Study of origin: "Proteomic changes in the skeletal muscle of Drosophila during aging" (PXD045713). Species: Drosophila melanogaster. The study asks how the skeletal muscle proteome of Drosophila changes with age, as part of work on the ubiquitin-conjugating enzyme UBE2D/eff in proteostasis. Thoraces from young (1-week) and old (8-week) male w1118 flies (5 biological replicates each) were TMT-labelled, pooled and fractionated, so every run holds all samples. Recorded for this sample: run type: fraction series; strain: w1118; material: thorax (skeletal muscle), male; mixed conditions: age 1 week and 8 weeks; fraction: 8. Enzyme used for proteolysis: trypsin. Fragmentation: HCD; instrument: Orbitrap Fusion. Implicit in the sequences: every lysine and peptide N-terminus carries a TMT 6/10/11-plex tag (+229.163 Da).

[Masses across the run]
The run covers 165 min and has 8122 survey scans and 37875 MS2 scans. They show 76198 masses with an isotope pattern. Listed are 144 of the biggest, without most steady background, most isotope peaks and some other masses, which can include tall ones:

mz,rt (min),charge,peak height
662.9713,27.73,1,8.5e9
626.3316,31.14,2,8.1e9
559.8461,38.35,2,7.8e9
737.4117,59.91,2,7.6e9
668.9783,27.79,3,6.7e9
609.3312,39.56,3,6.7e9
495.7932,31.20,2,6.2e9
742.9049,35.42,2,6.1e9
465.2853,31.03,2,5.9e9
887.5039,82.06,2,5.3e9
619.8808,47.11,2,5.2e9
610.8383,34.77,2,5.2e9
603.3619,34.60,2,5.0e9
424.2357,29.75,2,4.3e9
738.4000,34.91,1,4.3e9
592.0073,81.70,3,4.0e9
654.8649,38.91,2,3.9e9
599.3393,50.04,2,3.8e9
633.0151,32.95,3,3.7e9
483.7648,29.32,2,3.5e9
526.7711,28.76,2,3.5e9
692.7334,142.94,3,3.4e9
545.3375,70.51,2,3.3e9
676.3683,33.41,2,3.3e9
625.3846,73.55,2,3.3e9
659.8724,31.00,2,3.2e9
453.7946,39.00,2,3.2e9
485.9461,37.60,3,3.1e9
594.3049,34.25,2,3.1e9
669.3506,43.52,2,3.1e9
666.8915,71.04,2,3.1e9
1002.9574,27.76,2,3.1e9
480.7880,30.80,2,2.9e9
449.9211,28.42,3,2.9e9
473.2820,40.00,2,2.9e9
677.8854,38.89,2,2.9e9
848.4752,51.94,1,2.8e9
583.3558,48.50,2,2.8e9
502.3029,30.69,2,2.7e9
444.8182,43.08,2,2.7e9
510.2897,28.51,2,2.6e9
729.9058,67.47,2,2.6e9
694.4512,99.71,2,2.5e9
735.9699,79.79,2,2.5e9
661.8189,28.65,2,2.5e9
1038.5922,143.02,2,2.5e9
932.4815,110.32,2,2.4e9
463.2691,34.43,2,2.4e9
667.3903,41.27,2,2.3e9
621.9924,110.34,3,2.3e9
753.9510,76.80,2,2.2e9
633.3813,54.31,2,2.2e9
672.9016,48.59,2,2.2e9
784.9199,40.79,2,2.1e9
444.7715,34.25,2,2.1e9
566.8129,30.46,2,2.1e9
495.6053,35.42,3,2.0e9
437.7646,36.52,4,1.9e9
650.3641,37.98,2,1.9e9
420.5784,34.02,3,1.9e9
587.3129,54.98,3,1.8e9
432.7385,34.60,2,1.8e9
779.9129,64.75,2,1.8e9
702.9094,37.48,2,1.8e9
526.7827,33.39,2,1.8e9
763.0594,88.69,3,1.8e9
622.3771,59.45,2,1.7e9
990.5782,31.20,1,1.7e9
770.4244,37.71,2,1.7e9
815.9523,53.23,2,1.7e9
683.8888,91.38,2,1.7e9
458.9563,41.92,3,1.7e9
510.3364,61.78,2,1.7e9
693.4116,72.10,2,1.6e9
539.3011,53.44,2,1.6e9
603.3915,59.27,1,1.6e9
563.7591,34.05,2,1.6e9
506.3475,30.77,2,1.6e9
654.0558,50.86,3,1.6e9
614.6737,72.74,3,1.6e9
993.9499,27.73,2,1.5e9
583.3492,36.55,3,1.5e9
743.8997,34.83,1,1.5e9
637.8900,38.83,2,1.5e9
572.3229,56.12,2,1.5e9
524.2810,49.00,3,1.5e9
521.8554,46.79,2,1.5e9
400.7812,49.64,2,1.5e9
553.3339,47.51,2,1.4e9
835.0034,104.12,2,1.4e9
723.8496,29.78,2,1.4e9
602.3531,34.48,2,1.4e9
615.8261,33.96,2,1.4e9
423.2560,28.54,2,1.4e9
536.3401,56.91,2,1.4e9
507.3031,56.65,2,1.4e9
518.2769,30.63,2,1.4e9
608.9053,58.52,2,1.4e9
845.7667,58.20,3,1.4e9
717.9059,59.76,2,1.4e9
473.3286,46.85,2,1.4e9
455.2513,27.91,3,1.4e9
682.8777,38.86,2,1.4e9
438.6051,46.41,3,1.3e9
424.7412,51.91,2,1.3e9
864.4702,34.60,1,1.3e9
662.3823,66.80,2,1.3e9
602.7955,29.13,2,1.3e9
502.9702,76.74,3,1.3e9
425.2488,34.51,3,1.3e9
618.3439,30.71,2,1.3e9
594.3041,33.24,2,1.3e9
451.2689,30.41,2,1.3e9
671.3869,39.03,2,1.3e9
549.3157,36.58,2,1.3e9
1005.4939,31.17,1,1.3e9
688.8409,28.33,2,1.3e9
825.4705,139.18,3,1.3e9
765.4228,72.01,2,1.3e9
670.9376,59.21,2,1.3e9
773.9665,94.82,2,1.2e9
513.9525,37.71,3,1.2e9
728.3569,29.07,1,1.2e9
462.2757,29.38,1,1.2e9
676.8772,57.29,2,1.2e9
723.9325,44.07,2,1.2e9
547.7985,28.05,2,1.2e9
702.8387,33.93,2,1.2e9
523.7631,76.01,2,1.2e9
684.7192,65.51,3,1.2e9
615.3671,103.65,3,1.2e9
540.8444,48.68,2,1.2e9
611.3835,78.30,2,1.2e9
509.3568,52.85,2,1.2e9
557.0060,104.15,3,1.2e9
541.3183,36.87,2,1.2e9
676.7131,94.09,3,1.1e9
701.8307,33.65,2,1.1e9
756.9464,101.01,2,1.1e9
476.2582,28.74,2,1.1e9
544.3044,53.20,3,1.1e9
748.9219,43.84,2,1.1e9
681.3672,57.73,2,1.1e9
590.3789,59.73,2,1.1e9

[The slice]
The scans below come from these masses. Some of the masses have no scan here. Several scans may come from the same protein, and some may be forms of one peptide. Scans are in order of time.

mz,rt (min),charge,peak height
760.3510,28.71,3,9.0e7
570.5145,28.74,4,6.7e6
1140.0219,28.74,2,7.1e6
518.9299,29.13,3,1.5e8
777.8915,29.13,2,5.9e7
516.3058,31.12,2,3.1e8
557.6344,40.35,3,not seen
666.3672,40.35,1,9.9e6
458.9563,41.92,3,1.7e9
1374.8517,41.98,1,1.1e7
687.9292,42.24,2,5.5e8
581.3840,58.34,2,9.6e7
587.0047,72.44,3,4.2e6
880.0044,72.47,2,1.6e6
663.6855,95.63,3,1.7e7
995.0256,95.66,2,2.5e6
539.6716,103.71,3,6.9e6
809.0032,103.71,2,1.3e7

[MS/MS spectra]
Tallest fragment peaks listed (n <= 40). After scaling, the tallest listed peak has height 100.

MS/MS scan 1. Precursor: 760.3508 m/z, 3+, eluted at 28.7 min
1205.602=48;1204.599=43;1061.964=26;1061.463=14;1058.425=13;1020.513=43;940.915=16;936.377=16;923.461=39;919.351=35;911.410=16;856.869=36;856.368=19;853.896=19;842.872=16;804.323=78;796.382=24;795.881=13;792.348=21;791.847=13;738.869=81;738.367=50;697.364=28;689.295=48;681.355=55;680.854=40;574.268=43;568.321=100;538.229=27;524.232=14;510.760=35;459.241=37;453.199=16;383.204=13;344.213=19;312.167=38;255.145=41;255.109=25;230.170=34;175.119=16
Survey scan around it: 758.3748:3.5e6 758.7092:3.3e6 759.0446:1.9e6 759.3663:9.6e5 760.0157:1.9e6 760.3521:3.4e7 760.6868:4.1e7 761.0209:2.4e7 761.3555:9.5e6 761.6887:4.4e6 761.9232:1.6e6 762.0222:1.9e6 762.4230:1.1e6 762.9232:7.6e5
Peak assignments: y1 = 175.12, tag ion = 230.17, y2-17 = 255.15, y3-17 = 312.17, b1 = 344.21, y4-17 = 383.20, internal PPEE = 453.20, b2 = 459.24, y10(2+) = 510.76, b7(2+) = 538.23, y6 = 568.32, b3 = 574.27, y13(2+) = 680.85, y13(2+)+i = 681.36, b4 = 689.30, y7 = 697.36, y14(2+) = 738.37, y14(2+)+i = 738.87, b12(2+) = 791.85, b12(2+)+i = 792.35, y15(2+) = 795.88, y15(2+)+i = 796.38, b5 = 804.32, b13(2+) = 856.37, b13(2+)+i = 856.87, b6 = 919.35, y9 = 923.46, y10 = 1020.51, b7-17 = 1058.43, y12 = 1204.60, y12+i = 1205.60
Suggested sequence: NDDDDDRPSPPEEPAAGPR
Probability correct: 99%

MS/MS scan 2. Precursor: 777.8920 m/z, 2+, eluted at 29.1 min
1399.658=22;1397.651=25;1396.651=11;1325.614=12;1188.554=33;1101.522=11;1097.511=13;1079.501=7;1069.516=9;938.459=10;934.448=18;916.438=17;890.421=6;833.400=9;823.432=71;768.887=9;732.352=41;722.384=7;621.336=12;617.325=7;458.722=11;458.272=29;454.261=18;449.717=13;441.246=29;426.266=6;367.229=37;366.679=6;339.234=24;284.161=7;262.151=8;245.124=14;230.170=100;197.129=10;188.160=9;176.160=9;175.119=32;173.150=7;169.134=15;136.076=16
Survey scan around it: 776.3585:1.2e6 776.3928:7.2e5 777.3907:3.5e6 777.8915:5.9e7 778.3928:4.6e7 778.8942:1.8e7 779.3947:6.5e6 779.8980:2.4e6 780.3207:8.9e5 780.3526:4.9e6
Peak assignments: immonium Y = 136.08, internal PV-28 = 169.13, y1 = 175.12, internal PV = 197.13, tag ion = 230.17, y2-17 = 245.12, y2 = 262.15, internal PVS = 284.16, a1 = 339.23, b1 = 367.23, a2 = 426.27, y4-17 = 441.25, b2 = 454.26, y4 = 458.27, b6-18(2+) = 458.72, b3 = 617.33, y5 = 621.34, y6 = 722.38, b4 = 732.35, parent-18(2+) = 768.89, y7 = 823.43, b5 = 833.40, b6-18 = 916.44, b6 = 934.45, y8 = 938.46, a7 = 1069.52, b7-18 = 1079.50, b7 = 1097.51, y9 = 1101.52, y10 = 1188.55
Suggested sequence: HSYDTTYPVSR
Probability correct: 99%

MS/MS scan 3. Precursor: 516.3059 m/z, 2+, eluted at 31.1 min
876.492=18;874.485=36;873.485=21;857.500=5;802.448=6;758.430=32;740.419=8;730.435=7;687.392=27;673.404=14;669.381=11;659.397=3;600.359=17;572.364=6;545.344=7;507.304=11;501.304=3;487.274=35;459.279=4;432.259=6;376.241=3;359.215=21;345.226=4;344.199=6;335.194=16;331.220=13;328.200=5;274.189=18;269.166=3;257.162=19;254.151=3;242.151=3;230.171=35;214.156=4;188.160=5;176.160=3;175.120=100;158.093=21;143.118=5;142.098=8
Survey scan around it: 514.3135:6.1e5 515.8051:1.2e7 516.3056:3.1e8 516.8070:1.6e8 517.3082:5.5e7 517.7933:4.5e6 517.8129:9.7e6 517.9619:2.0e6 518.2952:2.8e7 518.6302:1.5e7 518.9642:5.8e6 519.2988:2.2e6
Peak assignments: y1-17 = 158.09, y1 = 175.12, internal QL-28 = 214.16, tag ion = 230.17, internal QL = 242.15, y2-17 = 257.16, y2 = 274.19, y3-17 = 328.20, a1 = 331.22, y3 = 345.23, b1 = 359.22, y4 = 432.26, a2 = 459.28, b2 = 487.27, parent-18(2+) = 507.30, y5 = 545.34, a3 = 572.36, b3 = 600.36, a4 = 659.40, b4-18 = 669.38, y6 = 673.40, b4 = 687.39, a5 = 730.44, b5-18 = 740.42, b5 = 758.43, b6 = 857.50
Suggested sequence: EQLSAVR
Probability correct: 98%

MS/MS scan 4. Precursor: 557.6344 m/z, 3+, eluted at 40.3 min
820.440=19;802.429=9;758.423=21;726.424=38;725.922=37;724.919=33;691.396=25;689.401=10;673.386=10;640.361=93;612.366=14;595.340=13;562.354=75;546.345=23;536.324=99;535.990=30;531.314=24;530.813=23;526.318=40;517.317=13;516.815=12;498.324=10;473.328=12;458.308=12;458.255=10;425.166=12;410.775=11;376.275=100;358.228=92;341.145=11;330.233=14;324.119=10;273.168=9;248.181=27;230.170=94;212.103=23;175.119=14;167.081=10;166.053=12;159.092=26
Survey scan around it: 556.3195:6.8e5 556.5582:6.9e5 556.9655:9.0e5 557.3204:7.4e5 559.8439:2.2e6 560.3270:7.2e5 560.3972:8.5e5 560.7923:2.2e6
Peak assignments: immonium W = 159.09, internal NP = 212.10, tag ion = 230.17, y2-17(2+) = 273.17, a1 = 330.23, internal PNE = 341.15, b1 = 358.23, y1 = 376.28, a3 = 498.32, b3 = 526.32, y2 = 562.35, a4 = 612.37, b4 = 640.36, y3-18 = 673.39, y3 = 691.40, y4-18 = 802.43, y4 = 820.44
Suggested sequence: QPANPNEEWK
Probability correct: 99%

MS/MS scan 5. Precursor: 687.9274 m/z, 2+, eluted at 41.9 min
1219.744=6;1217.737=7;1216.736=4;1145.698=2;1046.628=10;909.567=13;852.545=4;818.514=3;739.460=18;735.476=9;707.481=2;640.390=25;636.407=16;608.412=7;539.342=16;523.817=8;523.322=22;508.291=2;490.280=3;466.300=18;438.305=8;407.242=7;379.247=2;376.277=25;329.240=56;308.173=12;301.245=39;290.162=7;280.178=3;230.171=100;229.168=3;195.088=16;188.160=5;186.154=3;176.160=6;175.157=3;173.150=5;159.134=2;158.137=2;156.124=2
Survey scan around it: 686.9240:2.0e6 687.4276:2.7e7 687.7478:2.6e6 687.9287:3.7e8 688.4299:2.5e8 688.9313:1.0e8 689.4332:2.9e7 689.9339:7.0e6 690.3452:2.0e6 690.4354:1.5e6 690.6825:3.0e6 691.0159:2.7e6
Peak assignments: internal HG = 195.09, tag ion = 230.17, a1 = 301.25, internal HGI = 308.17, b1 = 329.24, y1 = 376.28, internal HGIV = 407.24, a2 = 438.31, b2 = 466.30, b3 = 523.32, y7(2+) = 523.82, y2 = 539.34, a4 = 608.41, b4 = 636.41, y3 = 640.39, a5 = 707.48, b5 = 735.48, y4 = 739.46, b6-18 = 818.51, y5 = 852.55, y6 = 909.57, y7 = 1046.63
Suggested sequence: VHGIVTYK
Probability correct: 99%

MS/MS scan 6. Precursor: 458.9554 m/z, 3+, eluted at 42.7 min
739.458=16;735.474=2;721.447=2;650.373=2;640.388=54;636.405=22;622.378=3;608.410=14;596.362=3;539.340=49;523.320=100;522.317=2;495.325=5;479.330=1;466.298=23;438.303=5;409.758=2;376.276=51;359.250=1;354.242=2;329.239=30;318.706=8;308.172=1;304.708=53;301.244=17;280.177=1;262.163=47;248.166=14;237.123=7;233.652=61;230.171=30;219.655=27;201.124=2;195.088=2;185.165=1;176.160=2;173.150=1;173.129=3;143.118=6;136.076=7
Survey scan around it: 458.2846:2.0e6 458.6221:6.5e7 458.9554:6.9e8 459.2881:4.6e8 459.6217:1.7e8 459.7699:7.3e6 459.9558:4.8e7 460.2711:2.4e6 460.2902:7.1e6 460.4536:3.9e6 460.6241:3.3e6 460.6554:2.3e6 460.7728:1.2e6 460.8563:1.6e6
The same neutral mass as scan 5, at another charge. Shared peaks include that scan's b2, b3, b4, b5, y1, y2, y3 and y4.
Peak assignments: immonium Y = 136.08, internal VT-28 = 173.13, internal HG = 195.09, internal VT = 201.12, tag ion = 230.17, b2(2+) = 233.65, b3(2+) = 262.16, a1 = 301.24, internal HGI = 308.17, b4(2+) = 318.71, b1 = 329.24, y1-17 = 359.25, y1 = 376.28, b6-18(2+) = 409.76, a2 = 438.30, b2 = 466.30, a3 = 495.33, y2-17 = 522.32, b3 = 523.32, y2 = 539.34, a4 = 608.41, y3-18 = 622.38, b4 = 636.41, y3 = 640.39, y4-18 = 721.45, b5 = 735.47, y4 = 739.46
Suggested sequence: VHGIVTYK
Probability correct: 99%

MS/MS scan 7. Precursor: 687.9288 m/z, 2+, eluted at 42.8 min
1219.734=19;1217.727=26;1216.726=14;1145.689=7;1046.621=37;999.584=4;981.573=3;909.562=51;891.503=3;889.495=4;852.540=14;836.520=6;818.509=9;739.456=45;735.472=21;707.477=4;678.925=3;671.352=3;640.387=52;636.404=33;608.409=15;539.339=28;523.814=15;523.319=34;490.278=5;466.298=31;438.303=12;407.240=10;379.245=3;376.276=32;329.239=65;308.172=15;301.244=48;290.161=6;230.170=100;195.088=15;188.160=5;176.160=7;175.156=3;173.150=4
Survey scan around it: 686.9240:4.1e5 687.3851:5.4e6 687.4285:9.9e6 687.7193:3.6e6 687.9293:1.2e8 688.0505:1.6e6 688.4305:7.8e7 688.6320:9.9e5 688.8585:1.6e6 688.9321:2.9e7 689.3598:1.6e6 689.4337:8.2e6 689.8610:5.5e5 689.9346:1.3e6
The same neutral mass as scan 6, at another charge and at about the same time. Recurring here: that scan's b2, b3, b4, b5, y1, y2, y3 and y4.
Peak assignments: internal HG = 195.09, tag ion = 230.17, a1 = 301.24, internal HGI = 308.17, b1 = 329.24, y1 = 376.28, internal HGIV = 407.24, a2 = 438.30, b2 = 466.30, b3 = 523.32, y7(2+) = 523.81, y2 = 539.34, a4 = 608.41, b4 = 636.40, y3 = 640.39, parent-18(2+) = 678.93, a5 = 707.48, b5 = 735.47, y4 = 739.46, b6-18 = 818.51, b6 = 836.52, y5 = 852.54, y6 = 909.56, b7-18 = 981.57, b7 = 999.58, y7 = 1046.62
Suggested sequence: VHGIVTYK
Probability correct: 99%

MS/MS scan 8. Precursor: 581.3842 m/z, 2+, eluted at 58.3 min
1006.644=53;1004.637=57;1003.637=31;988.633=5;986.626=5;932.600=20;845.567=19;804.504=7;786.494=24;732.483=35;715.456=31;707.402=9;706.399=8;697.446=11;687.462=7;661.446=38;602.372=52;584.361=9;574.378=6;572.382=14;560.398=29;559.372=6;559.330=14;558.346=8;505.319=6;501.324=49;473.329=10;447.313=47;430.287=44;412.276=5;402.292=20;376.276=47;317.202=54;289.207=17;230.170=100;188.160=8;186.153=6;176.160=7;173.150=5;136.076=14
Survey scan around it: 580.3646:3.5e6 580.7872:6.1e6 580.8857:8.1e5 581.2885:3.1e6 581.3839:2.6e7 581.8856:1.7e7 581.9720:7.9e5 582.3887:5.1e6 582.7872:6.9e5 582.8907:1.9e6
Peak assignments: tag ion = 230.17, a1 = 289.21, b1 = 317.20, y1 = 376.28, a2 = 402.29, b2-18 = 412.28, b2 = 430.29, y2 = 447.31, a3 = 473.33, b3 = 501.32, y3 = 560.40, parent-18(2+) = 572.38, a4 = 574.38, b4-18 = 584.36, b4 = 602.37, y4 = 661.45, a5 = 687.46, b5-18 = 697.45, b5 = 715.46, y5 = 732.48, b6 = 786.49, y6 = 845.57
Suggested sequence: SLATLAK
Probability correct: 99%

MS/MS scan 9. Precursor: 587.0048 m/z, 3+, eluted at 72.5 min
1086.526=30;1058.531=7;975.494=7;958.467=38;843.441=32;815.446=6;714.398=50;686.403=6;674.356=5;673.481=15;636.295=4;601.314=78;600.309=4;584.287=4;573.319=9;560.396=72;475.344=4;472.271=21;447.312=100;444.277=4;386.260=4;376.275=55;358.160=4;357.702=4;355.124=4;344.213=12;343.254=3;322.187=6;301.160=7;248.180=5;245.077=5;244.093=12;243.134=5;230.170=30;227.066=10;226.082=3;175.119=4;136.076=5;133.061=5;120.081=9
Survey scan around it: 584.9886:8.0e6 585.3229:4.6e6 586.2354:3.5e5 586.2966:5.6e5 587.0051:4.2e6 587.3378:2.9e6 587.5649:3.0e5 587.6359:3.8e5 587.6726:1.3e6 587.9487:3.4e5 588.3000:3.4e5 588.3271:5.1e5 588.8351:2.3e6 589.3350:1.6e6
Peak assignments: internal ED-18 = 227.07, tag ion = 230.17, internal EL = 243.13, internal DQ = 244.09, internal ED = 245.08, b1 = 344.21, internal LED = 358.16, y1 = 376.28, a2 = 444.28, y2 = 447.31, b2 = 472.27, y3 = 560.40, a3 = 573.32, b3-17 = 584.29, b3 = 601.31, y4 = 673.48, a4 = 686.40, b4 = 714.40, a5 = 815.45, b5 = 843.44, b6 = 958.47, a7 = 1058.53, b7 = 1086.53
Suggested sequence: NQELEDQLLAK
Probability correct: 99%

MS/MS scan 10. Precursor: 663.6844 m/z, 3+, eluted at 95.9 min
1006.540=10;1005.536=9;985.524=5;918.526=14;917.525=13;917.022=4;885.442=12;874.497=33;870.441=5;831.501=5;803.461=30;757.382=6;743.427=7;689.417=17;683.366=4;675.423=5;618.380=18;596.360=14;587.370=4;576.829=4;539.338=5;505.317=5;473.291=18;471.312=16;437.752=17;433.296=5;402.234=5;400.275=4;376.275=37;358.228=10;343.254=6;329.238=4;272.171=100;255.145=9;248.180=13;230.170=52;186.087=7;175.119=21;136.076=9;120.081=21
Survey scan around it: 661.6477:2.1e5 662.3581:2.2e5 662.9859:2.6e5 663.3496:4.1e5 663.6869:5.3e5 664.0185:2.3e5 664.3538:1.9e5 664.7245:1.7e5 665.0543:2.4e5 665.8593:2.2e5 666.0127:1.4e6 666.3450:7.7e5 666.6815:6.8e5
Peak assignments: immonium F = 120.08, y1 = 175.12, internal AN = 186.09, tag ion = 230.17, y2-17 = 255.15, y2 = 272.17, b1 = 358.23, b2 = 471.31, b3 = 618.38, b4 = 689.42, y7 = 757.38, b5 = 803.46, b6 = 874.50, y9 = 885.44, b7 = 1005.54, b7+i = 1006.54
Suggested sequence: QLFANAMVGAGLAEDPR
Probability correct: 99%

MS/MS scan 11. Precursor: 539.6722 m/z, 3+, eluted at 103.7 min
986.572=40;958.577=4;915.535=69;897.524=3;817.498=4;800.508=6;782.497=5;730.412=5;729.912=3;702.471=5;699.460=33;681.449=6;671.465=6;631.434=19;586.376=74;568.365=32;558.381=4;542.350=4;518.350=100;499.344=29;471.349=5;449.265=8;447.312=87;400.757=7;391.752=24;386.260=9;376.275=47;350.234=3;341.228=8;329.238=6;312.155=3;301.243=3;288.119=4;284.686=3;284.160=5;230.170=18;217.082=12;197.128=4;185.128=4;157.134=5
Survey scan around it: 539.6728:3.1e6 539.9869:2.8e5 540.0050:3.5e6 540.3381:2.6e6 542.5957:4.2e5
Peak assignments: internal AL-28 = 157.13, internal AL = 185.13, internal TD = 217.08, tag ion = 230.17, internal TDA = 288.12, a1 = 301.24, b1 = 329.24, y1 = 376.28, b2 = 386.26, y2 = 447.31, a3 = 471.35, b3 = 499.34, y3 = 518.35, a4 = 558.38, b4-18 = 568.37, b4 = 586.38, y4 = 631.43, a5 = 671.47, b5-18 = 681.45, b5 = 699.46, y5 = 702.47, b6-18 = 782.50, b6 = 800.51, y6 = 817.50, b7-18 = 897.52, b7 = 915.54, a8 = 958.58, b8 = 986.57
Suggested sequence: VGLSLTDALAAK
Probability correct: 99%

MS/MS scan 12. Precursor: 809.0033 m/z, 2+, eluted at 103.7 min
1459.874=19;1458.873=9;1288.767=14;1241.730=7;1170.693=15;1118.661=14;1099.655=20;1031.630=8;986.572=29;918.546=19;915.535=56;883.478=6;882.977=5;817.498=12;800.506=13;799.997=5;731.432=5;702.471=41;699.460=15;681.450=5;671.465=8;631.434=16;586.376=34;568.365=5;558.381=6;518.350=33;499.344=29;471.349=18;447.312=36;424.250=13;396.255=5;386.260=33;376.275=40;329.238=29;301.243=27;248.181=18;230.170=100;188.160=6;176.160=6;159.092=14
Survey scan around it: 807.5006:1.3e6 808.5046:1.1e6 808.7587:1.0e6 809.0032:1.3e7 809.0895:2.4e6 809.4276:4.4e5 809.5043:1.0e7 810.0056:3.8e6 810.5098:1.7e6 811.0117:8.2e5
The same neutral mass as scan 11, in a different charge state and at about the same time. Shared peaks include scan 11's b7, b8, y1, y2, y3, y4, y5 and y6.
Peak assignments: tag ion = 230.17, a1 = 301.24, b1 = 329.24, y1 = 376.28, b2 = 386.26, y2 = 447.31, a3 = 471.35, b3 = 499.34, y3 = 518.35, a4 = 558.38, b4-18 = 568.37, b4 = 586.38, y4 = 631.43, a5 = 671.47, b5-18 = 681.45, b5 = 699.46, y5 = 702.47, parent-18(2+) = 800.00, b6 = 800.51, y6 = 817.50, b7 = 915.54, y7 = 918.55, b8 = 986.57, y8 = 1031.63, b9 = 1099.66, y9 = 1118.66, b10 = 1170.69, b11 = 1241.73, y11 = 1288.77
Suggested sequence: VGLSLTDALAAK
Probability correct: 99%

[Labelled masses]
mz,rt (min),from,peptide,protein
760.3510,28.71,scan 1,NDDDDDRPSPPEEPAAGPR,Prosalpha6
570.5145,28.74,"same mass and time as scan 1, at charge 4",NDDDDDRPSPPEEPAAGPR,Prosalpha6
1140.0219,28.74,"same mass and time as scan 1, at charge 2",NDDDDDRPSPPEEPAAGPR,Prosalpha6
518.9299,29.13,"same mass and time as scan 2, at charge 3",HSYDTTYPVSR,Prosalpha6
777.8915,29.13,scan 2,HSYDTTYPVSR,Prosalpha6
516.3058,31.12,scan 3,EQLSAVR,Gmap
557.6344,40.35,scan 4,QPANPNEEWK,Setd3
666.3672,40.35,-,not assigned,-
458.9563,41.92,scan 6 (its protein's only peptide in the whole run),VHGIVTYK,UQCR-Q (rests on one peptide)
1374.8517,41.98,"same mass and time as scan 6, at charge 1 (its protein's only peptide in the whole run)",VHGIVTYK,UQCR-Q (rests on one peptide)
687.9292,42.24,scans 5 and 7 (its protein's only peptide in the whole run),VHGIVTYK,UQCR-Q (rests on one peptide)
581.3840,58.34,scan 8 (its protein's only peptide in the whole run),SLATLAK,Nplp1 (rests on one peptide)
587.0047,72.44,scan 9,NQELEDQLLAK,Gmap
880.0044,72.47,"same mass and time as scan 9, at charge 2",NQELEDQLLAK,Gmap
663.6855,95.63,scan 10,QLFANAMVGAGLAEDPR,Trap1
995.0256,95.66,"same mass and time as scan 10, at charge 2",QLFANAMVGAGLAEDPR,Trap1
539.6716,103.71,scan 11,VGLSLTDALAAK,Setd3
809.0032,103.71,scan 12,VGLSLTDALAAK,Setd3

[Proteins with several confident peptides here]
- Scans 1 and 2: 2 peptides of Proteasome subunit alpha type-1 (Prosalpha6, P12881). These scans cover residues 97-107 and 249-267 of its 279 residues.
- Scans 3 and 9: 2 peptides of Golgi microtubule-associated protein, isoform D (Gmap, A0A4D6K5M0). These scans cover residues 721-727 and 853-863 of its 1401 residues.
- Scans 4, 11 and 12: 2 peptides of Actin-histidine N-methyltransferase (Setd3, Q9W3U1). These scans cover residues 69-78 and 391-402 of its 537 residues.